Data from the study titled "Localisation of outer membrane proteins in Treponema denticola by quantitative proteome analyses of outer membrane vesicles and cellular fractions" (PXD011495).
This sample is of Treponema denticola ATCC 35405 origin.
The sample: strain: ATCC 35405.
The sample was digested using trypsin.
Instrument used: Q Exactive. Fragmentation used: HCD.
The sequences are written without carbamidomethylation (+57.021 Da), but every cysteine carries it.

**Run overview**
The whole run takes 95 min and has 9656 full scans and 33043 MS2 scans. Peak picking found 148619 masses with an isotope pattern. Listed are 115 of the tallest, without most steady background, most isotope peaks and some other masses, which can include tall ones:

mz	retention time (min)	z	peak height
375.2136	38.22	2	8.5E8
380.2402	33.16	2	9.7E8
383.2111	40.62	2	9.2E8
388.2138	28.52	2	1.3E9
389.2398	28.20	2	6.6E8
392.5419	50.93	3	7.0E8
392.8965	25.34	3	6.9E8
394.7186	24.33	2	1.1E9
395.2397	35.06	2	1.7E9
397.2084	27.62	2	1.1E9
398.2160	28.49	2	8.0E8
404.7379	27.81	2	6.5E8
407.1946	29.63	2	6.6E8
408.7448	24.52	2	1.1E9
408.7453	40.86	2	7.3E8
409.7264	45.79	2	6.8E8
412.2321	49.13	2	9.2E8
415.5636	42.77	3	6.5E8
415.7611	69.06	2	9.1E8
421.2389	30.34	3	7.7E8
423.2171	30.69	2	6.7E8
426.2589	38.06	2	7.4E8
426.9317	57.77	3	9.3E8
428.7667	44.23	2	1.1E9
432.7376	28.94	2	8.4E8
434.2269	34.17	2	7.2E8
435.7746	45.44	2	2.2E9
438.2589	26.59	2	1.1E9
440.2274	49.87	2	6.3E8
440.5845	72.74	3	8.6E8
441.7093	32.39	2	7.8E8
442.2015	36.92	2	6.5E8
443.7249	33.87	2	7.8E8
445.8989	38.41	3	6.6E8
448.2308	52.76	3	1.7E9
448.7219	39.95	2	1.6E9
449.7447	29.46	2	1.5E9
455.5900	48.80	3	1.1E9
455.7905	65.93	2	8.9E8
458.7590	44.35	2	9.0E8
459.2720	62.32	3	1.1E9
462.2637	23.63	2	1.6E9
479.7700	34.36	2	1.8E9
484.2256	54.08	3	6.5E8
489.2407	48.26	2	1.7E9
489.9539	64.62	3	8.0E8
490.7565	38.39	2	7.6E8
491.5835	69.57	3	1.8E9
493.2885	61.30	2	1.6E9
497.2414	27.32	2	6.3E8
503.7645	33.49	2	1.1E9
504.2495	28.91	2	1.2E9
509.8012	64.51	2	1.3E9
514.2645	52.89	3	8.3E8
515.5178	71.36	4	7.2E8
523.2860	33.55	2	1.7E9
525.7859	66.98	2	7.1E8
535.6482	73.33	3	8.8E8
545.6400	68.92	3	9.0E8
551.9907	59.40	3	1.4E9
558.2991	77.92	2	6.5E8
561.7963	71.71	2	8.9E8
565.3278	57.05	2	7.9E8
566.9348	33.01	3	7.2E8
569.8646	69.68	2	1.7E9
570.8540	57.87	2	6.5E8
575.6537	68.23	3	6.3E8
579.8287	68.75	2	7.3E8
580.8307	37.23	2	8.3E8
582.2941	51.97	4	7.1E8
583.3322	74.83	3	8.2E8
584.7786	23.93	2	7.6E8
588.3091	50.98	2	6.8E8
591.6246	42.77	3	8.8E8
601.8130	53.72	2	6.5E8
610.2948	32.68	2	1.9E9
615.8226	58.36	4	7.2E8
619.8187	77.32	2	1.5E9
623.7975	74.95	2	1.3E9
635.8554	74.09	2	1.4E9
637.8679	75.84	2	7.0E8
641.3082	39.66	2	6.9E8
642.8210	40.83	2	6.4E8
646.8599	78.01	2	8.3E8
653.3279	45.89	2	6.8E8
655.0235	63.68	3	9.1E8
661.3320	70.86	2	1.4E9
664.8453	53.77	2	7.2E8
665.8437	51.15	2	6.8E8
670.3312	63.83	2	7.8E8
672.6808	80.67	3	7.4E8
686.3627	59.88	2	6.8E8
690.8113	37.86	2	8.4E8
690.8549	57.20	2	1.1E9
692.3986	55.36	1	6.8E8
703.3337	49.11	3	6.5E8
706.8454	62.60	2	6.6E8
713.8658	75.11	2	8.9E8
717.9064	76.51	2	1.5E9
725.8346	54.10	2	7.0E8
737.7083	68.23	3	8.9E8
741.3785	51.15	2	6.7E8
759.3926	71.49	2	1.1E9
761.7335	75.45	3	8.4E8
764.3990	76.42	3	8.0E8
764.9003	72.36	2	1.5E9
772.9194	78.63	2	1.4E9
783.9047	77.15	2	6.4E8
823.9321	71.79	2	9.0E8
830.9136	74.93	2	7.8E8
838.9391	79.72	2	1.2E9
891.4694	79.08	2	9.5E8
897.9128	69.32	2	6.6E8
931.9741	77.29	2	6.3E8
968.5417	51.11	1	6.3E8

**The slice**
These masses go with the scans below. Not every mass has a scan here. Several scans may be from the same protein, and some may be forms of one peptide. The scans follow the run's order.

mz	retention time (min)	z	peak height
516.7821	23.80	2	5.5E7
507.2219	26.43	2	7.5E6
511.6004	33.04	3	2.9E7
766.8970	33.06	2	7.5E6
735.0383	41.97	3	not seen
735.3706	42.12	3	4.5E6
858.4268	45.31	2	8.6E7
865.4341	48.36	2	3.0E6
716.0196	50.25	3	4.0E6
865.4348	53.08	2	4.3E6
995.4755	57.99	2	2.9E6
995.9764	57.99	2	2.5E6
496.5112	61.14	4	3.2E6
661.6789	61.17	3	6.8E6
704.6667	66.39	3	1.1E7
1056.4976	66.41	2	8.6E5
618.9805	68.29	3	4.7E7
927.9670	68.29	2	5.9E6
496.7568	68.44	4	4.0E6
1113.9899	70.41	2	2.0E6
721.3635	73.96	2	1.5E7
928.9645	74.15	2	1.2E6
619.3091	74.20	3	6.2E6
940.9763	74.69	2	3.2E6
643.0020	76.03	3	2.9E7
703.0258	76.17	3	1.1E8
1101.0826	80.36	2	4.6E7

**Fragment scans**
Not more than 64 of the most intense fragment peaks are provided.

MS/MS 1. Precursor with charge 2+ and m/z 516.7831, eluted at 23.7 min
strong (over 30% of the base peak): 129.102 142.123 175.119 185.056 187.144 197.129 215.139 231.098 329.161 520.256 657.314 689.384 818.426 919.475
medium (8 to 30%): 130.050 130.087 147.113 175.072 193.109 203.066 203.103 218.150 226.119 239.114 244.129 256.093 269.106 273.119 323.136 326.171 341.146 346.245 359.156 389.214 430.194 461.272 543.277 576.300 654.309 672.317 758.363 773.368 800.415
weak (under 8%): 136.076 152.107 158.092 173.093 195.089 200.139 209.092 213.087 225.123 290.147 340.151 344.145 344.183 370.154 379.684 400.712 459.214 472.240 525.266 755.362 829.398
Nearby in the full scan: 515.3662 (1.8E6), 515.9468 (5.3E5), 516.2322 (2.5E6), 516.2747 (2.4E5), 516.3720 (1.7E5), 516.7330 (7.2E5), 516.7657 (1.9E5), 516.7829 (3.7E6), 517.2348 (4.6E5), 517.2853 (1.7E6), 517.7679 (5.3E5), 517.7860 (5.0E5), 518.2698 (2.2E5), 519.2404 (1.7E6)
Sequence: ITEIDDKAK (confidence 99%)
From: Uncharacterized protein (TDE_2779, Q73IZ8)
Ion assignments:
m/z 129.102: y1-H2O
m/z 130.087: y1-NH3
m/z 147.113: y1
m/z 187.144: a2
m/z 197.129: b2-H2O
m/z 200.139: y2-H2O
m/z 215.139: b2
m/z 218.150: y2
m/z 326.171: b3-H2O
m/z 344.145: int(IDD)
m/z 344.183: b3
m/z 346.245: y3
m/z 359.156: int(DDK)
m/z 400.712: y7-H2O++
m/z 430.194: int(DDKA)
m/z 461.272: y4
m/z 472.240: int(IDDK)
m/z 576.300: y5
m/z 689.384: y6
m/z 800.415: y7-H2O
m/z 818.426: y7
m/z 919.475: y8
Probably mixed in: DSATHMVDR/2 at m/z 516.23, with y1 175.119, b2 203.066, y2 290.147, y3 389.214, y4 520.256, y5 657.314, y6 758.363, y7 829.398

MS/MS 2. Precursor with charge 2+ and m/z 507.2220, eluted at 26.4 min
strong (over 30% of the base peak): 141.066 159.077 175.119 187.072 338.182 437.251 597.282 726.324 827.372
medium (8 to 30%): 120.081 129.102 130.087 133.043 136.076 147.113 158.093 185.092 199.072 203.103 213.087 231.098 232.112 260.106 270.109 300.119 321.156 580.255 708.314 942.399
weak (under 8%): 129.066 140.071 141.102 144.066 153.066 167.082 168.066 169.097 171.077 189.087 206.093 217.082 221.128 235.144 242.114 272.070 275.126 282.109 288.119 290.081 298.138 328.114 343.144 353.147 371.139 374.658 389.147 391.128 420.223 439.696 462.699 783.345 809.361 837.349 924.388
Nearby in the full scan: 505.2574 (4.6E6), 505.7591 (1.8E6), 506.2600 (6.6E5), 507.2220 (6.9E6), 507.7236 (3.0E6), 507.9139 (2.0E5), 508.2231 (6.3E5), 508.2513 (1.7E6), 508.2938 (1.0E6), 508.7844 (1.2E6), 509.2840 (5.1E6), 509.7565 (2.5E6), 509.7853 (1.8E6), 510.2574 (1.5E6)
Sequence: ADTECVYR (confidence 99%)
From: Sulfatase-modifying factor enzyme-like domain-containing protein (TDE_0945, Q73P54)
Ion assignments:
m/z 133.043: Imm-C(cam)
m/z 136.076: Imm-Y
m/z 158.093: y1-NH3
m/z 159.077: a2
m/z 175.119: y1
m/z 187.072: b2
m/z 189.087: int(DT-CO)
m/z 199.072: int(DT-H2O)
m/z 203.103: int(TE-CO)
m/z 213.087: int(TE-H2O)
m/z 217.082: int(DT)
m/z 231.098: int(TE)
m/z 232.112: int(CV-CO)
m/z 260.106: int(CV)
m/z 270.109: b3-H2O
m/z 272.070: int(EC-H2O)
m/z 288.119: b3
m/z 290.081: int(EC)
m/z 321.156: y2-NH3
m/z 338.182: y2
m/z 371.139: int(ECV-H2O)
m/z 389.147: int(ECV)
m/z 391.128: int(TEC)
m/z 420.223: y3-NH3
m/z 437.251: y3
m/z 462.699: y7-H2O++
m/z 580.255: y4-NH3
m/z 597.282: y4
m/z 708.314: y5-H2O
m/z 726.324: y5
m/z 809.361: y6-H2O
m/z 827.372: y6
m/z 924.388: y7-H2O
m/z 942.399: y7

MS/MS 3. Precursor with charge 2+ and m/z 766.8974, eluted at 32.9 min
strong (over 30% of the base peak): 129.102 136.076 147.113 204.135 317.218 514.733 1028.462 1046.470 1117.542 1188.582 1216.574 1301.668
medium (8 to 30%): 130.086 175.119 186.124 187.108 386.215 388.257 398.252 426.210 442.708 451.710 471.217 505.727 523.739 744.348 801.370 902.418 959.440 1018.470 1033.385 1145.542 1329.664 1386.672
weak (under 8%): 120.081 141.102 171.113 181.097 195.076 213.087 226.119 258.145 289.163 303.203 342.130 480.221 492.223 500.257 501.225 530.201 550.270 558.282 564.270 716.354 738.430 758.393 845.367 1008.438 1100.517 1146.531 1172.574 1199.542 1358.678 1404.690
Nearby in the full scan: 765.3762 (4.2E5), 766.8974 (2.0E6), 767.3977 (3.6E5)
Sequence: RLQCGEGTGSVALGK (confidence 99%)
From: Uncharacterized protein (TDE_2779, Q73IZ8)
Ion assignments:
m/z 129.102: y1-H2O
m/z 130.086: y1-NH3
m/z 147.113: y1
m/z 171.113: int(VA)
m/z 186.124: y2-H2O
m/z 187.108: y2-NH3
m/z 204.135: y2
m/z 258.145: int(SVA)
m/z 317.218: y3
m/z 388.257: y4
m/z 398.252: b3
m/z 442.708: b8-H2O++
m/z 451.710: b8++
m/z 471.217: b9-H2O++
m/z 480.221: b9++
m/z 514.733: b10-H2O++
m/z 523.739: b10++
m/z 558.282: b4
m/z 564.270: b11-H2O++
m/z 716.354: a6
m/z 744.348: b6
m/z 801.370: b7
m/z 902.418: b8
m/z 959.440: b9
m/z 1018.470: a10
m/z 1028.462: b10-H2O
m/z 1046.470: b10
m/z 1117.542: y12-H2O
m/z 1145.542: b11
m/z 1188.582: a12
m/z 1199.542: b12-NH3
m/z 1216.574: b12
m/z 1301.668: a13
m/z 1329.664: b13
m/z 1358.678: y14-H2O
m/z 1386.672: b14

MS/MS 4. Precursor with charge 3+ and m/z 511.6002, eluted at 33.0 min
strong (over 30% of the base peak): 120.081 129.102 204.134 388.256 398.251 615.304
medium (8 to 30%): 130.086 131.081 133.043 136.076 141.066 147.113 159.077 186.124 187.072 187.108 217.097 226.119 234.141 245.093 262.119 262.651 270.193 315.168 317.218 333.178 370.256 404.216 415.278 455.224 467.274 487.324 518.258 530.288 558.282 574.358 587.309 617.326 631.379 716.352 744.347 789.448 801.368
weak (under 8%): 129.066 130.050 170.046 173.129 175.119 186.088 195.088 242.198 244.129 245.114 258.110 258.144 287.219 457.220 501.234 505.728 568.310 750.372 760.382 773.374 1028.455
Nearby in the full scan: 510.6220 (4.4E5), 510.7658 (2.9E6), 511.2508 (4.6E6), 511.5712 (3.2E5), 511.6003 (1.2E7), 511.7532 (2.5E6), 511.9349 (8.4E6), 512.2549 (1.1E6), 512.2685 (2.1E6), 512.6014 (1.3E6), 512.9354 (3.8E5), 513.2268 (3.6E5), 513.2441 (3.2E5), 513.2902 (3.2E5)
The same neutral mass as scan 3, at another charge and at about the same time. Recurring here: that scan's b3, b4, b6, b7, y1, y2, y3 and y4.
Sequence: RLQCGEGTGSVALGK (confidence 99%)
From: Uncharacterized protein (TDE_2779, Q73IZ8)
Ion assignments:
m/z 129.102: y1-H2O
m/z 130.086: y1-NH3
m/z 131.081: int(GT-CO)
m/z 133.043: Imm-C(cam)
m/z 141.066: int(GT-H2O)
m/z 147.113: y1
m/z 159.077: int(GT)
m/z 186.124: y2-H2O
m/z 187.072: int(GE)
m/z 187.108: y2-NH3
m/z 204.134: y2
m/z 226.119: int(GSV-H2O)
m/z 242.198: a2
m/z 244.129: int(GSV)
m/z 258.144: int(SVA)
m/z 270.193: b2
m/z 315.168: int(GSVA)
m/z 317.218: y3
m/z 370.256: a3
m/z 388.256: y4
m/z 398.251: b3
m/z 487.324: y5
m/z 530.288: a4
m/z 558.282: b4
m/z 574.358: y6
m/z 587.309: a5
m/z 615.304: b5
m/z 631.379: y7
m/z 716.352: a6
m/z 744.347: b6
m/z 773.374: a7
m/z 789.448: y9
m/z 801.368: b7
m/z 1028.455: b10-H2O

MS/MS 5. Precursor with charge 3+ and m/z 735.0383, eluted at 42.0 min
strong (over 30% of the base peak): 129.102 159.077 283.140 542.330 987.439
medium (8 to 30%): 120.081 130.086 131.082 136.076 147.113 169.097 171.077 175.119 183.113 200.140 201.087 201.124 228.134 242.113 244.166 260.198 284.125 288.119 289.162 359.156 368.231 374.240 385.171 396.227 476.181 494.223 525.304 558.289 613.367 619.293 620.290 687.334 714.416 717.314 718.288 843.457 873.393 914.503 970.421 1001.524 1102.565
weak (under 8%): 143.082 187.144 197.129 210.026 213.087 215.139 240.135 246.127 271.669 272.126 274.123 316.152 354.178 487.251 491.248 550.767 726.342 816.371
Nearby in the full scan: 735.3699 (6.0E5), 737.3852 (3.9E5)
Sequence: TGEAKAEEGNLTSAETAPANIK at M+1 (confidence 99%)
From: Uncharacterized protein (TDE_2779, Q73IZ8)
Ion assignments:
m/z 129.102: y1-H2O
m/z 130.086: y1-NH3
m/z 131.082: a2
m/z 147.113: y1
m/z 159.077: b2
m/z 169.097: int(AP)
m/z 187.144: int(LT-CO)
m/z 197.129: int(LT-H2O)
m/z 200.140: int(AK)
m/z 201.087: int(EA)
m/z 215.139: int(LT)
m/z 228.134: int(NL)
m/z 240.135: int(APA)
m/z 260.198: y2
m/z 271.669: y5++
m/z 283.140: int(PAN)
m/z 288.119: b3
m/z 354.178: int(APAN)
m/z 359.156: b4
m/z 374.240: y3
m/z 396.227: int(PANI)
m/z 487.251: b5
m/z 494.223: b10++
m/z 525.304: y5-NH3
m/z 542.330: y5
m/z 550.767: b11++
m/z 558.289: b6
m/z 613.367: y6
m/z 687.334: b7
m/z 714.416: y7
m/z 816.371: b8
m/z 843.457: y8
m/z 873.393: b9
m/z 914.503: y9
m/z 970.421: b10-NH3
m/z 987.439: b10
m/z 1001.524: y10
m/z 1102.565: y11

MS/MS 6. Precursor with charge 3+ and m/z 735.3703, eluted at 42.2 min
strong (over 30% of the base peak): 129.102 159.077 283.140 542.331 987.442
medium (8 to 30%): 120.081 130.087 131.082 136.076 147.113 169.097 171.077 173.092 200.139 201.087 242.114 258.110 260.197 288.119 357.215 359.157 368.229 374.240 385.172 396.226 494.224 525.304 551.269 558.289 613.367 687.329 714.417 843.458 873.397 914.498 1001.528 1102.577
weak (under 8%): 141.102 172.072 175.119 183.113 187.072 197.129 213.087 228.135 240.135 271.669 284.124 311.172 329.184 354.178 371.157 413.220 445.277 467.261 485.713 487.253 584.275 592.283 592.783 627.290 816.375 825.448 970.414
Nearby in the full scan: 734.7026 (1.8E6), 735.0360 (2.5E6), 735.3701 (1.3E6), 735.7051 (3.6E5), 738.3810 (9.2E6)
Sequence: TGEAKAEEGNLTSAETAPANIK at M+2 (confidence 99%)
From: Uncharacterized protein (TDE_2779, Q73IZ8)
Ion assignments:
m/z 129.102: y1-H2O
m/z 130.087: y1-NH3
m/z 131.082: a2
m/z 141.102: int(AP-CO)
m/z 147.113: y1
m/z 159.077: b2
m/z 169.097: int(AP)
m/z 172.072: int(GN)
m/z 173.092: int(TA)
m/z 187.072: int(GE)
m/z 200.139: int(AK)
m/z 201.087: int(EA)
m/z 228.135: int(NL)
m/z 240.135: int(APA)
m/z 258.110: int(GEA)
m/z 260.197: y2
m/z 271.669: y5++
m/z 283.140: int(PAN)
m/z 288.119: b3
m/z 311.172: int(EAK-H2O)
m/z 329.184: int(EAK)
m/z 354.178: int(APAN)
m/z 357.215: y3-NH3
m/z 359.157: b4
m/z 374.240: y3
m/z 396.226: int(PANI)
m/z 445.277: y4
m/z 485.713: b10-NH3++
m/z 487.253: b5
m/z 494.224: b10++
m/z 525.304: y5-NH3
m/z 542.331: y5
m/z 558.289: b6
m/z 592.283: b12-H2O++
m/z 592.783: b12-H2O++ 13C
m/z 613.367: y6
m/z 687.329: b7
m/z 714.417: y7
m/z 816.375: b8
m/z 825.448: y8-H2O
m/z 843.458: y8
m/z 873.397: b9
m/z 914.498: y9
m/z 970.414: b10-NH3
m/z 987.442: b10
m/z 1001.528: y10
m/z 1102.577: y11

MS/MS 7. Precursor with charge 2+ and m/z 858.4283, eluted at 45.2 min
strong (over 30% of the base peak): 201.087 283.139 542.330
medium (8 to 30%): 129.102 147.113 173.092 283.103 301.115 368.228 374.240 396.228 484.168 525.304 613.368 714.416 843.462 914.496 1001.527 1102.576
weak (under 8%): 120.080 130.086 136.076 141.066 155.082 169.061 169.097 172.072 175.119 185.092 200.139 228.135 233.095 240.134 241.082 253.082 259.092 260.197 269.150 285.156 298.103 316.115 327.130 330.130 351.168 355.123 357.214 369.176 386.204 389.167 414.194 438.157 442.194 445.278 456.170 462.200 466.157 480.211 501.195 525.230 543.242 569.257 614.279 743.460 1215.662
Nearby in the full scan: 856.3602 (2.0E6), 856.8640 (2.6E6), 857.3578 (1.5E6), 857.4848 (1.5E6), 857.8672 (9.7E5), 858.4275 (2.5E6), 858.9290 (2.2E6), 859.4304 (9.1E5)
Sequence: AEEGNLTSAETAPANIK (confidence 99%)
From: Uncharacterized protein (TDE_2779, Q73IZ8)
Ion assignments:
m/z 129.102: y1-H2O
m/z 130.086: y1-NH3
m/z 147.113: y1
m/z 169.097: int(AP)
m/z 172.072: int(GN)
m/z 173.092: a2
m/z 200.139: int(NL-CO)
m/z 201.087: b2
m/z 228.135: int(NL)
m/z 240.134: int(APA)
m/z 241.082: int(EE-H2O)
m/z 259.092: int(EE)
m/z 260.197: y2
m/z 283.103: int(EGN-H2O)
m/z 283.139: int(PAN)
m/z 285.156: int(GNL)
m/z 298.103: int(EEG-H2O)
m/z 301.115: int(EGN)
m/z 316.115: int(EEG)
m/z 330.130: b3
m/z 357.214: y3-NH3
m/z 374.240: y3
m/z 386.204: int(GNLT)
m/z 389.167: int(TSAE)
m/z 396.228: int(PANI)
m/z 445.278: y4
m/z 484.168: b5-NH3
m/z 501.195: b5
m/z 525.304: y5-NH3
m/z 542.330: y5
m/z 613.368: y6
m/z 614.279: b6
m/z 714.416: y7
m/z 843.462: y8
m/z 914.496: y9
m/z 1001.527: y10
m/z 1102.576: y11
m/z 1215.662: y12

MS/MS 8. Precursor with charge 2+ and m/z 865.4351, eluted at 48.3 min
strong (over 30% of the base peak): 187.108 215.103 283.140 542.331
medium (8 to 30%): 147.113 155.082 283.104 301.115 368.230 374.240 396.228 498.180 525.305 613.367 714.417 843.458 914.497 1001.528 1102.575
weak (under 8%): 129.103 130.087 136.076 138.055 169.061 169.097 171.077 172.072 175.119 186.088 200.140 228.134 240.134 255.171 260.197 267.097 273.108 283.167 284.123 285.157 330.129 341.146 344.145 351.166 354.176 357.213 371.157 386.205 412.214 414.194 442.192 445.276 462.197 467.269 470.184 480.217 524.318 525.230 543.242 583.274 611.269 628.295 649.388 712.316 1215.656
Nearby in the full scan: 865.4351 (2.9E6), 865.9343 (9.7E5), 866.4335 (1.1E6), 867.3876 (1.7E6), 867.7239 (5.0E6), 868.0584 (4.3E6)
Relative to scan 7, the neutral mass is about 14.01 Da heavier. The peaks in common include scan 7's y5, y6, y7, y8, y9, y10, y11 and y12. Moved by the same mass: scan 7's b2 to 215.103, b3 to 344.145, b6 to 628.295.
Sequence: AE[Methyl]EGNLTSAETAPANIK (confidence 85%)
From: Uncharacterized protein (TDE_2779, Q73IZ8)
Ion assignments:
m/z 129.103: y1-H2O
m/z 130.087: y1-NH3
m/z 147.113: y1
m/z 169.097: int(AP)
m/z 172.072: int(GN)
m/z 186.088: int(AN)
m/z 187.108: a2
m/z 200.140: int(NL-CO)
m/z 215.103: b2
m/z 228.134: int(NL)
m/z 240.134: int(APA)
m/z 260.197: y2
m/z 273.108: int(E[Methyl]E)
m/z 283.104: int(EGN-H2O)
m/z 283.140: int(PAN)
m/z 285.157: int(GNL)
m/z 301.115: int(EGN)
m/z 330.129: int(E[Methyl]EG)
m/z 344.145: b3
m/z 354.176: int(APAN)
m/z 357.213: y3-NH3
m/z 374.240: y3
m/z 386.205: int(GNLT)
m/z 396.228: int(PANI)
m/z 445.276: y4
m/z 498.180: b5-NH3
m/z 525.305: y5-NH3
m/z 542.331: y5
m/z 611.269: b6-NH3
m/z 613.367: y6
m/z 628.295: b6
m/z 712.316: b7-NH3
m/z 714.417: y7
m/z 843.458: y8
m/z 914.497: y9
m/z 1001.528: y10
m/z 1102.575: y11
m/z 1215.656: y12

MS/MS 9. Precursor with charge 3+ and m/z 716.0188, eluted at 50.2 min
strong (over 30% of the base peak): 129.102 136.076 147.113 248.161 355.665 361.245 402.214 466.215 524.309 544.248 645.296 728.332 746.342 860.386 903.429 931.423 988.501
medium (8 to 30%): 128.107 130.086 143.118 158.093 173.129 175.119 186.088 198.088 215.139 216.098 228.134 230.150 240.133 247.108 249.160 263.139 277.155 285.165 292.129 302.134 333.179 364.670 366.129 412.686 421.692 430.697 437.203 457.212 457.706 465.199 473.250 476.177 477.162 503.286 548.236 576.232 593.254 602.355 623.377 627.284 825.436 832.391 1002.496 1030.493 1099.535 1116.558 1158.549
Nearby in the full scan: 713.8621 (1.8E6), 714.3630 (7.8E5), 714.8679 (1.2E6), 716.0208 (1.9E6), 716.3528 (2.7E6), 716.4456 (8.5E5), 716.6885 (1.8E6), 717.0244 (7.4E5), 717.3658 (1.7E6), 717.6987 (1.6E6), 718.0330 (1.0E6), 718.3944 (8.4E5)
Sequence: RQGSDTTNAVQYSDVYLTK (confidence 99%)
From: Sulfatase-modifying factor enzyme-like domain-containing protein (TDE_0945, Q73P54)
Ion assignments:
m/z 129.102: y1-H2O
m/z 130.086: y1-NH3
m/z 136.076: Imm-Y
m/z 147.113: y1
m/z 158.093: int(QG-CO)
m/z 186.088: int(QG)
m/z 198.088: int(TN-H2O)
m/z 215.139: int(LT)
m/z 216.098: int(TN)
m/z 228.134: int(VQ)
m/z 230.150: y2-H2O
m/z 248.161: y2
m/z 249.160: int(YL-CO)
m/z 263.139: int(VY)
m/z 277.155: int(YL)
m/z 285.165: b2
m/z 292.129: int(QY)
m/z 302.134: int(SDV)
m/z 361.245: y3
m/z 364.670: b7-H2O++
m/z 366.129: int(YSD)
m/z 421.692: b8-H2O++
m/z 430.697: b8++
m/z 457.212: b9-H2O++
m/z 457.706: b9-NH3++
m/z 465.199: int(YSDV)
m/z 466.215: b9++
m/z 524.309: y4
m/z 544.248: b5
m/z 623.377: y5
m/z 627.284: b6-H2O
m/z 645.296: b6
m/z 728.332: b7-H2O
m/z 746.342: b7
m/z 825.436: y7
m/z 832.391: a8
m/z 860.386: b8
m/z 903.429: a9
m/z 931.423: b9
m/z 988.501: y8
m/z 1002.496: a10
m/z 1030.493: b10
m/z 1099.535: y9-NH3
m/z 1116.558: y9
m/z 1158.549: b11

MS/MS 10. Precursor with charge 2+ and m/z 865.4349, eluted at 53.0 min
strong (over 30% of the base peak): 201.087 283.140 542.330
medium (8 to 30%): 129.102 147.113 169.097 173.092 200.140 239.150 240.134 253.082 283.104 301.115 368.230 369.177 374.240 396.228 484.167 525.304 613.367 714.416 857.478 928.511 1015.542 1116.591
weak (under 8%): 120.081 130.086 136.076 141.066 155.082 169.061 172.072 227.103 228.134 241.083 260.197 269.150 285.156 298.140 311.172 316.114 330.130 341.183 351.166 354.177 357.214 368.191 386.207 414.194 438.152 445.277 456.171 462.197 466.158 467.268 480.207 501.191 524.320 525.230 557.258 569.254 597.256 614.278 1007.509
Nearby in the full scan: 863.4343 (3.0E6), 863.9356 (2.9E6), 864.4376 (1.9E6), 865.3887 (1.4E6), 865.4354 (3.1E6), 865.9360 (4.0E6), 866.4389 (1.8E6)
The same precursor as scan 8, but 5 min later. A modification may sit on another residue here, which would move the fragments between the two sites. Recurring here: that scan's y1, y2, y3, y4, y5, y6 and y7.
Sequence: AEEGNLTSAE[Methyl]TAPANIK (confidence 90%)
From: Uncharacterized protein (TDE_2779, Q73IZ8)
Ion assignments:
m/z 129.102: y1-H2O
m/z 130.086: y1-NH3
m/z 147.113: y1
m/z 169.097: int(AP)
m/z 172.072: int(GN)
m/z 173.092: a2
m/z 200.140: int(NL-CO)
m/z 201.087: b2
m/z 228.134: int(NL)
m/z 240.134: int(APA)
m/z 260.197: y2
m/z 283.104: int(EGN-H2O)
m/z 283.140: int(PAN)
m/z 285.156: int(GNL)
m/z 301.115: int(EGN)
m/z 316.114: int(EEG)
m/z 330.130: b3
m/z 341.183: int(TAPA)
m/z 354.177: int(APAN)
m/z 357.214: y3-NH3
m/z 374.240: y3
m/z 386.207: int(GNLT)
m/z 396.228: int(PANI)
m/z 445.277: y4
m/z 484.167: b5-NH3
m/z 501.191: b5
m/z 525.304: y5-NH3
m/z 542.330: y5
m/z 597.256: b6-NH3
m/z 613.367: y6
m/z 614.278: b6
m/z 714.416: y7
m/z 857.478: y8
m/z 928.511: y9
m/z 1015.542: y10
m/z 1116.591: y11

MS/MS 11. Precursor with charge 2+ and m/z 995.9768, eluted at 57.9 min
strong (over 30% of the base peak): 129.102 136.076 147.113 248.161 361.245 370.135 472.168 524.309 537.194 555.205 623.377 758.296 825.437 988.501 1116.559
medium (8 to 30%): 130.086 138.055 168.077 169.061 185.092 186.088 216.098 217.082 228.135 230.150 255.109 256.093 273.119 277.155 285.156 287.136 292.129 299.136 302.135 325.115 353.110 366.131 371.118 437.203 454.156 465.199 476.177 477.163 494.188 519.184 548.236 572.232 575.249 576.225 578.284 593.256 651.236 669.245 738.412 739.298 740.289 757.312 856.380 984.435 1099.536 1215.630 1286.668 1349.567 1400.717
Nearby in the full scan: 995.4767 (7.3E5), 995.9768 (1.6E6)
Sequence: QGSDTTNAVQYSDVYLTK at M+1 (confidence 99%)
From: Sulfatase-modifying factor enzyme-like domain-containing protein (TDE_0945, Q73P54)
Ion assignments:
m/z 129.102: y1-H2O
m/z 130.086: y1-NH3
m/z 136.076: Imm-Y
m/z 147.113: y1
m/z 168.077: b2-H2O
m/z 169.061: b2-NH3
m/z 186.088: b2
m/z 216.098: int(TN)
m/z 217.082: int(DT)
m/z 228.135: int(VQ)
m/z 230.150: y2-H2O
m/z 248.161: y2
m/z 255.109: b3-H2O
m/z 256.093: b3-NH3
m/z 273.119: b3
m/z 277.155: int(YL)
m/z 285.156: int(NAV)
m/z 287.136: int(TNA)
m/z 292.129: int(QY)
m/z 302.135: int(SDV)
m/z 361.245: y3
m/z 366.131: int(YSD)
m/z 370.135: b4-H2O
m/z 371.118: b4-NH3
m/z 465.199: int(YSDV)
m/z 472.168: b5-NH3
m/z 494.188: int(QYSD)
m/z 524.309: y4
m/z 572.232: b6-H2O
m/z 623.377: y5
m/z 738.412: y6
m/z 757.312: b8-H2O
m/z 758.296: b8-NH3
m/z 825.437: y7
m/z 856.380: b9-H2O
m/z 984.435: b10-H2O
m/z 988.501: y8
m/z 1099.536: y9-NH3
m/z 1116.559: y9
m/z 1215.630: y10
m/z 1286.668: y11
m/z 1349.567: b13-H2O
m/z 1400.717: y12

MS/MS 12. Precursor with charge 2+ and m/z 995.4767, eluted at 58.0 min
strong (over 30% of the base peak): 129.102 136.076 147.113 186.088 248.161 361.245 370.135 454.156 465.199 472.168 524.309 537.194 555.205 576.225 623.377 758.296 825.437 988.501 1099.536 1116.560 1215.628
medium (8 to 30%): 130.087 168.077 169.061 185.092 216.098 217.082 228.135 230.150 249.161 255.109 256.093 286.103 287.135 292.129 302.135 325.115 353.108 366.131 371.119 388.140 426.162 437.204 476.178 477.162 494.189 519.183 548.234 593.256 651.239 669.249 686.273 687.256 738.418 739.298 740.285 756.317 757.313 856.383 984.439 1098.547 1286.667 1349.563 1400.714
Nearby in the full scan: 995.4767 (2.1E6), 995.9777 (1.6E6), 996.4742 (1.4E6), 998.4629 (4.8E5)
Against scan 9, the neutral mass is about 156.10 Da lighter. Shared peaks include that scan's y1, y2, y3, y4, y5, y7, y8 and y9.
Sequence: QGSDTTNAVQYSDVYLTK (confidence 99%)
From: Sulfatase-modifying factor enzyme-like domain-containing protein (TDE_0945, Q73P54)
Ion assignments:
m/z 129.102: y1-H2O
m/z 130.087: y1-NH3
m/z 136.076: Imm-Y
m/z 147.113: y1
m/z 168.077: b2-H2O
m/z 169.061: b2-NH3
m/z 186.088: b2
m/z 216.098: int(TN)
m/z 217.082: int(DT)
m/z 228.135: int(VQ)
m/z 230.150: y2-H2O
m/z 248.161: y2
m/z 255.109: b3-H2O
m/z 256.093: b3-NH3
m/z 287.135: int(TNA)
m/z 292.129: int(QY)
m/z 302.135: int(SDV)
m/z 361.245: y3
m/z 366.131: int(YSD)
m/z 370.135: b4-H2O
m/z 371.119: b4-NH3
m/z 465.199: int(YSDV)
m/z 472.168: b5-NH3
m/z 494.189: int(QYSD)
m/z 524.309: y4
m/z 623.377: y5
m/z 686.273: b7-H2O
m/z 687.256: b7-NH3
m/z 757.313: b8-H2O
m/z 758.296: b8-NH3
m/z 825.437: y7
m/z 856.383: b9-H2O
m/z 984.439: b10-H2O
m/z 988.501: y8
m/z 1098.547: y9-H2O
m/z 1099.536: y9-NH3
m/z 1116.560: y9
m/z 1215.628: y10
m/z 1286.667: y11
m/z 1349.563: b13-H2O
m/z 1400.714: y12

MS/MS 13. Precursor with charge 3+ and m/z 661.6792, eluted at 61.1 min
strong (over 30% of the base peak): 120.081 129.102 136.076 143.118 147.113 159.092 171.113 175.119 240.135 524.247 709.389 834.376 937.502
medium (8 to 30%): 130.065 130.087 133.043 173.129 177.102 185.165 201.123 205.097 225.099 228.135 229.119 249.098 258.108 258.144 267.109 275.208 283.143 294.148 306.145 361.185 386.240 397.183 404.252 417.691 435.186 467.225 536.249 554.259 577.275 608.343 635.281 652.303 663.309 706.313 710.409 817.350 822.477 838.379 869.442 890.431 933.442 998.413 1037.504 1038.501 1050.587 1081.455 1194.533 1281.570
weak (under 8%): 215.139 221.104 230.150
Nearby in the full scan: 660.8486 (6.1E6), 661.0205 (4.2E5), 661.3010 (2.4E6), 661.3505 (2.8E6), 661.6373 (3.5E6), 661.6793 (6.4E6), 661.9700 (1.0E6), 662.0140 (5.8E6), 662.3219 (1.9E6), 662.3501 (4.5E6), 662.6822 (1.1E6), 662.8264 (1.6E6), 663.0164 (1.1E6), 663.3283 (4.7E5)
Sequence: NGNKYEQVLDITGFEKK (confidence 99%)
From: Uncharacterized protein (TDE_2779, Q73IZ8)
Ion assignments:
m/z 120.081: Imm-F
m/z 129.102: y1-H2O
m/z 130.087: y1-NH3
m/z 136.076: Imm-Y
m/z 147.113: y1
m/z 275.208: y2
m/z 306.145: int(TGF)
m/z 386.240: y3-H2O
m/z 397.183: b4-NH3
m/z 404.252: y3
m/z 417.691: b7++
m/z 435.186: int(TGFE)
m/z 467.225: b8++
m/z 577.275: b5
m/z 608.343: y5
m/z 706.313: b6
m/z 709.389: y6
m/z 817.350: b7-NH3
m/z 822.477: y7
m/z 834.376: b7
m/z 933.442: b8
m/z 937.502: y8
m/z 1050.587: y9

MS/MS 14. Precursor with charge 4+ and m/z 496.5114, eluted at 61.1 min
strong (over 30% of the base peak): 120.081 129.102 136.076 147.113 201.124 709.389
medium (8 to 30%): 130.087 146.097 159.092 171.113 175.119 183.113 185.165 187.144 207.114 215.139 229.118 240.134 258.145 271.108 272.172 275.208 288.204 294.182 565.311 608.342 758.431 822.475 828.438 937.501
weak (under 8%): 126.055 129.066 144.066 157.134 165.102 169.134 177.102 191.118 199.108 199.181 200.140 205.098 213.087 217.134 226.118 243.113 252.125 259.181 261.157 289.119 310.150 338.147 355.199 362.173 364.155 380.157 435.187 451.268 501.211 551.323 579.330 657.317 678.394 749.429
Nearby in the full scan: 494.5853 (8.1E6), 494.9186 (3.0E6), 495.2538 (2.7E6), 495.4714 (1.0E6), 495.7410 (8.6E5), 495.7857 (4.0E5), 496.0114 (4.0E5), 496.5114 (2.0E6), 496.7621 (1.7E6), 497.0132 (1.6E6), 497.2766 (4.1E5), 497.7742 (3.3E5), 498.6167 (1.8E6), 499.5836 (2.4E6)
The same neutral mass as scan 13, in a different charge state and at about the same time. Shared peaks include that scan's y1, y2, y5, y6, y7 and y8.
Sequence: NGNKYEQVLDITGFEKK (confidence 90%)
From: Uncharacterized protein (TDE_2779, Q73IZ8)
Ion assignments:
m/z 120.081: Imm-F
m/z 129.102: y1-H2O
m/z 130.087: y1-NH3
m/z 136.076: Imm-Y
m/z 147.113: y1
m/z 275.208: y2
m/z 355.199: y6++
m/z 435.187: int(TGFE)
m/z 551.323: y4
m/z 608.342: y5
m/z 709.389: y6
m/z 822.475: y7
m/z 937.501: y8

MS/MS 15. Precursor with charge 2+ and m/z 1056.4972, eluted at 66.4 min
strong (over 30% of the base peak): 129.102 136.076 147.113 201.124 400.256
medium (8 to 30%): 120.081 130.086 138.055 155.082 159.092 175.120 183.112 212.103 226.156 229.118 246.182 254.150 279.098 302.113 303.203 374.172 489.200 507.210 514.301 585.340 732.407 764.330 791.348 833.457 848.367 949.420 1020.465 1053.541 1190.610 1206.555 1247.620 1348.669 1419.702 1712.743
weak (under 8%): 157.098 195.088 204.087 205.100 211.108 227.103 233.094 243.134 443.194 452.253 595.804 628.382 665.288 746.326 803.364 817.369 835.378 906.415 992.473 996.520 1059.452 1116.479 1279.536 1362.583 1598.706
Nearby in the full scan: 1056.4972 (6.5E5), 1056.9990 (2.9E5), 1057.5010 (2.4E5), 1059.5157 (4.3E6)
Sequence: EVYDWATGHGYTFANPGVK (confidence 99%)
From: Sulfatase-modifying factor enzyme-like domain-containing protein (TDE_0945, Q73P54)
Ion assignments:
m/z 120.081: Imm-F
m/z 129.102: y1-H2O
m/z 130.086: y1-NH3
m/z 136.076: Imm-Y
m/z 147.113: y1
m/z 155.082: int(PG)
m/z 157.098: int(GV)
m/z 159.092: Imm-W
m/z 195.088: int(GH)
m/z 201.124: a2
m/z 211.108: b2-H2O
m/z 212.103: int(NP)
m/z 229.118: b2
m/z 246.182: y2
m/z 254.150: int(PGV)
m/z 279.098: int(YD)
m/z 302.113: int(DW)
m/z 303.203: y3
m/z 374.172: b3-H2O
m/z 400.256: y4
m/z 489.200: b4-H2O
m/z 507.210: b4
m/z 514.301: y5
m/z 585.340: y6
m/z 595.804: y11++
m/z 732.407: y7
m/z 746.326: b6-H2O
m/z 764.330: b6
m/z 833.457: y8
m/z 848.367: b15-NH3++
m/z 996.520: y9
m/z 1053.541: y10
m/z 1059.452: b9
m/z 1116.479: b10
m/z 1190.610: y11
m/z 1247.620: y12
m/z 1279.536: b11
m/z 1348.669: y13
m/z 1362.583: b12-H2O
m/z 1419.702: y14
m/z 1598.706: b14
m/z 1712.743: b15

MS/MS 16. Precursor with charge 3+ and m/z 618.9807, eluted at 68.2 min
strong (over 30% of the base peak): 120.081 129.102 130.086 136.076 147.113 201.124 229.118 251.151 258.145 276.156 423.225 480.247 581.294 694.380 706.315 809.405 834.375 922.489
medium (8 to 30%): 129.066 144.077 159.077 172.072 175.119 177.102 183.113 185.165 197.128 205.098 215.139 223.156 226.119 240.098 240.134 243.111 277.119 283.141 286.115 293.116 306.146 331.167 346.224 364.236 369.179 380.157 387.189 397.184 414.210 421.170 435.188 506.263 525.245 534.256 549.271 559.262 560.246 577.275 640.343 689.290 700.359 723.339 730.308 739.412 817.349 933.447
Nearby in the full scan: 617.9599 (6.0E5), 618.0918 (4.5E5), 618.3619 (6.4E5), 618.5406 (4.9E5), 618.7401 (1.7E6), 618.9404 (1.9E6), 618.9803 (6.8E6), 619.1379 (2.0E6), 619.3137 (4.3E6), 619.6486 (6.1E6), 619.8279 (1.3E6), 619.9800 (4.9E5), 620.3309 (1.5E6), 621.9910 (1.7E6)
Relative to scan 13, the neutral mass is about 128.10 Da lighter. The peaks in common include that scan's b5, b6, b7, b8 and y1. Shifted by that mass: that scan's y3 to 276.156 (y2 here), y5 to 480.247 (y4 here), y6 to 581.294 (y5 here), y7 to 694.380 (y6 here), y8 to 809.405 (y7 here).
Sequence: NGNKYEQVLDITGFEK (confidence 99%)
From: Uncharacterized protein (TDE_2779, Q73IZ8)
Ion assignments:
m/z 120.081: Imm-F
m/z 129.102: y1-H2O
m/z 130.086: y1-NH3
m/z 136.076: Imm-Y
m/z 144.077: a2
m/z 147.113: y1
m/z 159.077: int(TG)
m/z 172.072: b2
m/z 177.102: int(GF-CO)
m/z 197.128: int(IT-H2O)
m/z 201.124: int(LD-CO)
m/z 205.098: int(GF)
m/z 215.139: int(IT)
m/z 229.118: int(LD)
m/z 258.145: y2-H2O
m/z 276.156: y2
m/z 277.119: int(FE)
m/z 286.115: b3
m/z 293.116: int(YE)
m/z 306.146: int(TGF)
m/z 387.189: int(DITG)
m/z 397.184: b4-NH3
m/z 414.210: b4
m/z 421.170: int(YEQ)
m/z 423.225: y3
m/z 435.188: int(TGFE)
m/z 480.247: y4
m/z 549.271: int(KYEQ)
m/z 559.262: b5-H2O
m/z 560.246: b5-NH3
m/z 577.275: b5
m/z 581.294: y5
m/z 689.290: b6-NH3
m/z 694.380: y6
m/z 706.315: b6
m/z 809.405: y7
m/z 817.349: b7-NH3
m/z 834.375: b7
m/z 922.489: y8
m/z 933.447: b8

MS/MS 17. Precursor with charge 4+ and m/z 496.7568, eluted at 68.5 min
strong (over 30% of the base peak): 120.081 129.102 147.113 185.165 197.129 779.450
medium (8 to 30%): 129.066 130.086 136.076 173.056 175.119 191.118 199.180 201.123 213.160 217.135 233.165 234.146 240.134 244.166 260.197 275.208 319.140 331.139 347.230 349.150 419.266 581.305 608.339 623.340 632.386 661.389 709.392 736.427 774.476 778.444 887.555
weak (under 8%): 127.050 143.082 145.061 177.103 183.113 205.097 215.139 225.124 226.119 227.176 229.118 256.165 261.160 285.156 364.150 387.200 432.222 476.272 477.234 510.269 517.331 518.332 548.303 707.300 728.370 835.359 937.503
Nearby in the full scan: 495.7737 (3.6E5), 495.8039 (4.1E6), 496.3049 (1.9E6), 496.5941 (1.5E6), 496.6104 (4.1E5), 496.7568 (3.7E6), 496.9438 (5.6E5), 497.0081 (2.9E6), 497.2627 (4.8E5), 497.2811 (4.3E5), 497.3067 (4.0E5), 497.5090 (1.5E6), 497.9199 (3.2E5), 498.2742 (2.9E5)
Against scan 14, this peptide measures about 0.98 Da heavier. Recurring here: scan 14's y1, y2, y5, y6 and y8.
Sequence: N[Deamidated]GNKYEQVLDITGFEKK (confidence 95%)
From: Uncharacterized protein (TDE_2779, Q73IZ8)
Ion assignments:
m/z 120.081: Imm-F
m/z 129.102: y1-H2O
m/z 130.086: y1-NH3
m/z 136.076: Imm-Y
m/z 145.061: a2
m/z 147.113: y1
m/z 173.056: b2
m/z 275.208: y2
m/z 608.339: y5
m/z 707.300: b6
m/z 709.392: y6
m/z 835.359: b7
m/z 937.503: y8

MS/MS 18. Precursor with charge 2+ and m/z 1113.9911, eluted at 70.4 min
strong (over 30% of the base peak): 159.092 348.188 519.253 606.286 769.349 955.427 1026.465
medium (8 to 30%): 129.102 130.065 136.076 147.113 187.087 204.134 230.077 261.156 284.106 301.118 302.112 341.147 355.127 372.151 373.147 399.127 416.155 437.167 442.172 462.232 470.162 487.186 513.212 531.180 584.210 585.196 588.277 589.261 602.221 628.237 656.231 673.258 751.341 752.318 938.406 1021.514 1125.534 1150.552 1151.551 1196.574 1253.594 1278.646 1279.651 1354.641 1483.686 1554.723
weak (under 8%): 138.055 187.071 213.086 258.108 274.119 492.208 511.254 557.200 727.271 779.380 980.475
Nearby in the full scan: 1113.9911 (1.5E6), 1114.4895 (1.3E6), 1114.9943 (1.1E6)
Sequence: ADWNDAAETGAVAWYSGNSGGK (confidence 99%)
From: Sulfatase-modifying factor enzyme-like domain-containing protein (TDE_0945, Q73P54)
Ion assignments:
m/z 129.102: y1-H2O
m/z 136.076: Imm-Y
m/z 147.113: y1
m/z 159.092: Imm-W
m/z 187.071: b2
m/z 204.134: y2
m/z 230.077: int(ND)
m/z 258.108: int(DAA)
m/z 261.156: y3
m/z 274.119: int(DW-CO)
m/z 302.112: int(DW)
m/z 348.188: y4
m/z 372.151: int(NDAA)
m/z 373.147: b3
m/z 416.155: int(DWN)
m/z 462.232: y5
m/z 519.253: y6
m/z 531.180: int(DWND)
m/z 584.210: b5-H2O
m/z 585.196: b5-NH3
m/z 588.277: y7-H2O
m/z 589.261: y7-NH3
m/z 602.221: b5
m/z 606.286: y7
m/z 656.231: b6-NH3
m/z 673.258: b6
m/z 727.271: b7-NH3
m/z 751.341: y8-H2O
m/z 752.318: y8-NH3
m/z 769.349: y8
m/z 938.406: y9-NH3
m/z 955.427: y9
m/z 1026.465: y10
m/z 1125.534: y11
m/z 1196.574: y12
m/z 1253.594: y13
m/z 1354.641: y14
m/z 1483.686: y15
m/z 1554.723: y16

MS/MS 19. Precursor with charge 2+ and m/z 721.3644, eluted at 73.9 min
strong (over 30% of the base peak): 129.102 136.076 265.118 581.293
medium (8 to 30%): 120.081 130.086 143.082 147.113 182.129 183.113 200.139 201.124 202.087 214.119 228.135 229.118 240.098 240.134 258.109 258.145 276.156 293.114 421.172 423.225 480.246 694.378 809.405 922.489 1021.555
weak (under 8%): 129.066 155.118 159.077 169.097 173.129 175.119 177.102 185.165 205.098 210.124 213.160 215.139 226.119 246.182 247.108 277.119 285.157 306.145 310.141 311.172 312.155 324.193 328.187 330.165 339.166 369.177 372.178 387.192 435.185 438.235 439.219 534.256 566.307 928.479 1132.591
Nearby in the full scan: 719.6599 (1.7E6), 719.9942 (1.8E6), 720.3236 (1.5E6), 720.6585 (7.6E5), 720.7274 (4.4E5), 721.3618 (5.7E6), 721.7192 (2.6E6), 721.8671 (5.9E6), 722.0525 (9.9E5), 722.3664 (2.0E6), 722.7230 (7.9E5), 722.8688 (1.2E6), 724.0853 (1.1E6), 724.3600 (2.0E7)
Against scan 16, the neutral mass is about 413.21 Da lighter. Recurring here: that scan's y1, y2, y3, y4, y5, y6, y7 and y8. Moved by the same mass: scan 16's b6 to 293.114 (b2 here), b7 to 421.172 (b3 here).
Sequence: YEQVLDITGFEK (confidence 99%)
From: Uncharacterized protein (TDE_2779, Q73IZ8)
Ion assignments:
m/z 120.081: Imm-F
m/z 129.102: y1-H2O
m/z 130.086: y1-NH3
m/z 136.076: Imm-Y
m/z 147.113: y1
m/z 159.077: int(TG)
m/z 177.102: int(GF-CO)
m/z 185.165: int(VL-CO)
m/z 200.139: int(QV-CO)
m/z 201.124: int(LD-CO)
m/z 205.098: int(GF)
m/z 213.160: int(VL)
m/z 215.139: int(IT)
m/z 228.135: int(QV)
m/z 229.118: int(LD)
m/z 240.098: int(EQ-H2O)
m/z 258.109: int(EQ)
m/z 258.145: y2-H2O
m/z 265.118: a2
m/z 276.156: y2
m/z 277.119: int(FE)
m/z 293.114: b2
m/z 306.145: int(TGF)
m/z 312.155: int(DIT-H2O)
m/z 328.187: int(VLD)
m/z 330.165: int(DIT)
m/z 421.172: b3
m/z 423.225: y3
m/z 435.185: int(TGFE)
m/z 480.246: y4
m/z 566.307: y10-H2O++
m/z 581.293: y5
m/z 694.378: y6
m/z 809.405: y7
m/z 922.489: y8
m/z 1021.555: y9
m/z 1132.591: y10-NH3

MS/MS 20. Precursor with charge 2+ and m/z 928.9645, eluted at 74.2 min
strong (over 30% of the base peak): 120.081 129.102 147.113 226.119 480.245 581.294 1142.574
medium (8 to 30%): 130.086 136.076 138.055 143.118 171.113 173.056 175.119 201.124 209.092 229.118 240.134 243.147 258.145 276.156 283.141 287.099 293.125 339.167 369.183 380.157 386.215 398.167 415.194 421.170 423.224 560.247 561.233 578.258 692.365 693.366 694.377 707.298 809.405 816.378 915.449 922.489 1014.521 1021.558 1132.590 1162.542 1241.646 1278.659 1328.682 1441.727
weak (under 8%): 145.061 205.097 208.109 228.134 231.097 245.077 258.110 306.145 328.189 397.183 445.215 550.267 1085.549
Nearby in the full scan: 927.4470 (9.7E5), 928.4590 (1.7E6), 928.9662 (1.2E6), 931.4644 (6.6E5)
Sequence: N[Deamidated]GNKYEQVLDITGFEK at M+1 (confidence 85%)
From: Uncharacterized protein (TDE_2779, Q73IZ8)
Ion assignments:
m/z 120.081: Imm-F
m/z 129.102: y1-H2O
m/z 130.086: y1-NH3
m/z 136.076: Imm-Y
m/z 145.061: a2
m/z 147.113: y1
m/z 173.056: b2
m/z 201.124: int(LD-CO)
m/z 205.097: int(GF)
m/z 228.134: int(QV)
m/z 229.118: int(LD)
m/z 243.147: int(NK)
m/z 258.110: int(EQ)
m/z 258.145: y2-H2O
m/z 276.156: y2
m/z 287.099: b3
m/z 306.145: int(TGF)
m/z 328.189: int(VLD)
m/z 397.183: b4-H2O
m/z 398.167: b4-NH3
m/z 415.194: b4
m/z 421.170: int(YEQ)
m/z 423.224: y3
m/z 480.245: y4
m/z 550.267: a5
m/z 560.247: b5-H2O
m/z 561.233: b5-NH3
m/z 578.258: b5
m/z 581.294: y5
m/z 694.377: y6
m/z 707.298: b6
m/z 809.405: y7
m/z 922.489: y8
m/z 1021.558: y9
m/z 1132.590: y10-NH3
m/z 1162.542: b10
m/z 1278.659: y11
m/z 1441.727: y12

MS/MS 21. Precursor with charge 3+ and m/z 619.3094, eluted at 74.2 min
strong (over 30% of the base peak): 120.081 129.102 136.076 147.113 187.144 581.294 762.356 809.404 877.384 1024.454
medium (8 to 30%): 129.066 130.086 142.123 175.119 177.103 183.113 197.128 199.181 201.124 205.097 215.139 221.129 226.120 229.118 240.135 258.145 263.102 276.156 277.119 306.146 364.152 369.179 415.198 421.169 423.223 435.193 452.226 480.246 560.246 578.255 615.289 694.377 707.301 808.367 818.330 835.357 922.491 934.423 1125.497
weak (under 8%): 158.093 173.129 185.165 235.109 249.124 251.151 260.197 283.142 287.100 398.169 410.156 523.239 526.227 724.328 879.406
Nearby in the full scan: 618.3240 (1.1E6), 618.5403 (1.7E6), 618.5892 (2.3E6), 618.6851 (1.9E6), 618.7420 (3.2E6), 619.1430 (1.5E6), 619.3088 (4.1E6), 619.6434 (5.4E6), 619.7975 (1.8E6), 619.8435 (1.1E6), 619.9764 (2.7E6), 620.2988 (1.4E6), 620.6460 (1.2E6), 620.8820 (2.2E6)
Relative to scan 16, the neutral mass is about 0.99 Da heavier. The peaks in common include that scan's y1, y2, y3, y4, y5, y6, y7 and y8. Shifted by that mass: scan 16's b3 to 287.100, b4 to 415.198, b5 to 578.255, b6 to 707.301, b7 to 835.357.
Sequence: N[Deamidated]GNKYEQVLDITGFEK (confidence 90%); or NGN[Deamidated]KYEQVLDITGFEK (confidence 10%)
From: Uncharacterized protein (TDE_2779, Q73IZ8)
Ion assignments, taking the likeliest candidate:
m/z 120.081: Imm-F
m/z 129.102: y1-H2O
m/z 130.086: y1-NH3
m/z 136.076: Imm-Y
m/z 147.113: y1
m/z 177.103: int(GF-CO)
m/z 187.144: int(IT-CO)
m/z 197.128: int(IT-H2O)
m/z 201.124: int(LD-CO)
m/z 205.097: int(GF)
m/z 215.139: int(IT)
m/z 229.118: int(LD)
m/z 249.124: int(FE-CO)
m/z 258.145: y2-H2O
m/z 276.156: y2
m/z 277.119: int(FE)
m/z 287.100: b3
m/z 306.146: int(TGF)
m/z 398.169: b4-NH3
m/z 415.198: b4
m/z 421.169: int(YEQ)
m/z 423.223: y3
m/z 480.246: y4
m/z 560.246: b5-H2O
m/z 578.255: b5
m/z 581.294: y5
m/z 694.377: y6
m/z 707.301: b6
m/z 809.404: y7
m/z 818.330: b7-NH3
m/z 835.357: b7
m/z 922.491: y8
m/z 934.423: b8

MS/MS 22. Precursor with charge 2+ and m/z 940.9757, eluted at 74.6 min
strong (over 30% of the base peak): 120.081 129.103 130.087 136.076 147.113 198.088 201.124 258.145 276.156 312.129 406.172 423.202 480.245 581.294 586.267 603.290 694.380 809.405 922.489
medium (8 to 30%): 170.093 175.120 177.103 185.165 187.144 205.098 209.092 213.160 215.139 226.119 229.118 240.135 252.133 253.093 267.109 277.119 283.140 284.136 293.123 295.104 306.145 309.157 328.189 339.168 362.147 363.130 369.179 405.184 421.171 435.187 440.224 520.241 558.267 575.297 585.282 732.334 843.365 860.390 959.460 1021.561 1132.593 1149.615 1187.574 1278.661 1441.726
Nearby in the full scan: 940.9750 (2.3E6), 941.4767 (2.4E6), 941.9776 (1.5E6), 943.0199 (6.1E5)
Relative to scan 16, the neutral mass is about 26.02 Da heavier. Shared peaks include that scan's y1, y2, y4, y5, y6, y7 and y8. Moved by the same mass: scan 16's b2 to 198.088, b3 to 312.129, b4 to 440.224, b5 to 603.290, b6 to 732.334.
Sequence: [Delta:H(2)C(2)]-NGNKYEQVLDITGFEK (confidence 85%)
From: Uncharacterized protein (TDE_2779, Q73IZ8)
Ion assignments:
m/z 120.081: Imm-F
m/z 129.103: y1-H2O
m/z 130.087: y1-NH3
m/z 136.076: Imm-Y
m/z 147.113: y1
m/z 170.093: a2
m/z 177.103: int(GF-CO)
m/z 185.165: int(VL-CO)
m/z 187.144: int(IT-CO)
m/z 198.088: b2
m/z 201.124: int(LD-CO)
m/z 205.098: int(GF)
m/z 213.160: int(VL)
m/z 215.139: int(IT)
m/z 229.118: int(LD)
m/z 258.145: y2-H2O
m/z 276.156: y2
m/z 277.119: int(FE)
m/z 284.136: a3
m/z 295.104: b3-NH3
m/z 306.145: int(TGF)
m/z 312.129: b3
m/z 328.189: int(VLD)
m/z 421.171: int(YEQ)
m/z 423.202: b4-NH3
m/z 435.187: int(TGFE)
m/z 440.224: b4
m/z 480.245: y4
m/z 520.241: int(YEQV)
m/z 575.297: a5
m/z 581.294: y5
m/z 585.282: b5-H2O
m/z 586.267: b5-NH3
m/z 603.290: b5
m/z 694.380: y6
m/z 732.334: b6
m/z 809.405: y7
m/z 843.365: b7-NH3
m/z 860.390: b7
m/z 922.489: y8
m/z 959.460: b8
m/z 1021.561: y9
m/z 1132.593: y10-NH3
m/z 1149.615: y10
m/z 1187.574: b10
m/z 1278.661: y11
m/z 1441.726: y12

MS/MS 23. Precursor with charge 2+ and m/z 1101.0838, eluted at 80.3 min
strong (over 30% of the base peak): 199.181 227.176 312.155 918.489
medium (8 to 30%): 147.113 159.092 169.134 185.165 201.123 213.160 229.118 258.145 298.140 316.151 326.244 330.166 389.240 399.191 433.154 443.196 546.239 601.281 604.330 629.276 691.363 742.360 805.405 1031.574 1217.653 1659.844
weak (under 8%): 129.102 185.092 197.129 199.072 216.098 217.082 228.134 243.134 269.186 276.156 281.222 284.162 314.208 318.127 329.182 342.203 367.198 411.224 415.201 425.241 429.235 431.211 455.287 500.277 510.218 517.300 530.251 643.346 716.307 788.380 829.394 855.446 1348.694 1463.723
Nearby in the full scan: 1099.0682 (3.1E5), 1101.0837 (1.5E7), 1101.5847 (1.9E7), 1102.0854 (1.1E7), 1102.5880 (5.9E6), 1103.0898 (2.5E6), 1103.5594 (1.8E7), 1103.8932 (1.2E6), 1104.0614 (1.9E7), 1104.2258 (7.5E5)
Sequence: LLVESPVDMWILNSSQLEK (confidence 99%)
From: Uncharacterized protein (TDE_2779, Q73IZ8)
Ion assignments:
m/z 129.102: y1-H2O
m/z 147.113: y1
m/z 159.092: Imm-W
m/z 169.134: int(PV-CO)
m/z 185.092: int(SP)
m/z 185.165: int(LV-CO)
m/z 197.129: int(PV)
m/z 199.072: int(ES-H2O)
m/z 199.181: a2
m/z 201.123: int(VE-CO)
m/z 213.160: int(LV)
m/z 216.098: int(SQ)
m/z 217.082: int(ES)
m/z 227.176: b2
m/z 228.134: int(LN)
m/z 229.118: int(VE)
m/z 243.134: int(LE)
m/z 258.145: y2-H2O
m/z 276.156: y2
m/z 284.162: int(SPV)
m/z 298.140: int(VES-H2O)
m/z 312.155: int(PVD)
m/z 316.151: int(VES)
m/z 318.127: int(MW)
m/z 326.244: b3
m/z 329.182: int(SQL)
m/z 342.203: int(LVE)
m/z 389.240: y3
m/z 399.191: int(SPVD)
m/z 429.235: int(LVES)
m/z 431.211: int(MWI)
m/z 433.154: int(DMW)
m/z 443.196: int(PVDM)
m/z 455.287: b4
m/z 500.277: y4-NH3
m/z 517.300: y4
m/z 546.239: int(DMWI)
m/z 604.330: y5
m/z 629.276: int(PVDMW)
m/z 691.363: y6
m/z 742.360: int(PVDMWI)
m/z 788.380: y7-NH3
m/z 805.405: y7
m/z 918.489: y8
m/z 1031.574: y9
m/z 1217.653: y10
m/z 1348.694: y11
m/z 1463.723: y12
m/z 1659.844: y14

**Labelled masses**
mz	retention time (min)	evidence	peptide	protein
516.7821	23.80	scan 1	ITEIDDKAK	Uncharacterized protein (Q73IZ8)
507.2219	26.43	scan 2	ADTECVYR	Sulfatase-modifying factor enzyme-like domain-containing protein (Q73P54)
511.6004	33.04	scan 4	RLQCGEGTGSVALGK	Uncharacterized protein (Q73IZ8)
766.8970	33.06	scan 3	RLQCGEGTGSVALGK	Uncharacterized protein (Q73IZ8)
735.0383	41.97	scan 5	TGEAKAEEGNLTSAETAPANIK at M+1	Uncharacterized protein (Q73IZ8)
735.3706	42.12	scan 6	TGEAKAEEGNLTSAETAPANIK at M+2	Uncharacterized protein (Q73IZ8)
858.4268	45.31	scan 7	AEEGNLTSAETAPANIK	Uncharacterized protein (Q73IZ8)
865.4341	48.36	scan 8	AE[Methyl]EGNLTSAETAPANIK	Uncharacterized protein (Q73IZ8)
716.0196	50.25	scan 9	RQGSDTTNAVQYSDVYLTK	Sulfatase-modifying factor enzyme-like domain-containing protein (Q73P54)
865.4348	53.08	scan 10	AEEGNLTSAE[Methyl]TAPANIK	Uncharacterized protein (Q73IZ8)
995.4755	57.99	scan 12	QGSDTTNAVQYSDVYLTK	Sulfatase-modifying factor enzyme-like domain-containing protein (Q73P54)
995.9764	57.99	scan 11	QGSDTTNAVQYSDVYLTK at M+1	Sulfatase-modifying factor enzyme-like domain-containing protein (Q73P54)
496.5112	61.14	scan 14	NGNKYEQVLDITGFEKK	Uncharacterized protein (Q73IZ8)
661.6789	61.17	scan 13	NGNKYEQVLDITGFEKK	Uncharacterized protein (Q73IZ8)
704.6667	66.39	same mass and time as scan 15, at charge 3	EVYDWATGHGYTFANPGVK	Sulfatase-modifying factor enzyme-like domain-containing protein (Q73P54)
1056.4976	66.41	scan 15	EVYDWATGHGYTFANPGVK	Sulfatase-modifying factor enzyme-like domain-containing protein (Q73P54)
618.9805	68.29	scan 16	NGNKYEQVLDITGFEK	Uncharacterized protein (Q73IZ8)
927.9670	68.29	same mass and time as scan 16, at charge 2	NGNKYEQVLDITGFEK	Uncharacterized protein (Q73IZ8)
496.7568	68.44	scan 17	N[Deamidated]GNKYEQVLDITGFEKK	Uncharacterized protein (Q73IZ8)
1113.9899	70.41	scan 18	ADWNDAAETGAVAWYSGNSGGK	Sulfatase-modifying factor enzyme-like domain-containing protein (Q73P54)
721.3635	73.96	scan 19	YEQVLDITGFEK	Uncharacterized protein (Q73IZ8)
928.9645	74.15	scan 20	N[Deamidated]GNKYEQVLDITGFEK at M+1	Uncharacterized protein (Q73IZ8)
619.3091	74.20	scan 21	N[Deamidated]GNKYEQVLDITGFEK (site uncertain)	Uncharacterized protein (Q73IZ8)
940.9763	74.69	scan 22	[Delta:H(2)C(2)]-NGNKYEQVLDITGFEK	Uncharacterized protein (Q73IZ8)
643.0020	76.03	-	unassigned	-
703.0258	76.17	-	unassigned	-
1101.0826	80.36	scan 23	LLVESPVDMWILNSSQLEK	Uncharacterized protein (Q73IZ8)

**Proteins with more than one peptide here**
- Scans 1, 3, 4, 5, 6, 7, 8, 10, 13, 14, 16, 17, 19, 20, 21, 22 and 23: 8 peptides of Uncharacterized protein (TDE_2779, Q73IZ8). These scans cover residues 36-63, 69-83, 92-108 and 113-134 of its 265 residues.
- Scans 2, 9, 11, 12, 15 and 18: 5 peptides of Sulfatase-modifying factor enzyme-like domain-containing protein (TDE_0945, Q73P54). These scans cover residues 129-147, 183-190, 234-252 and 261-282 of its 370 residues.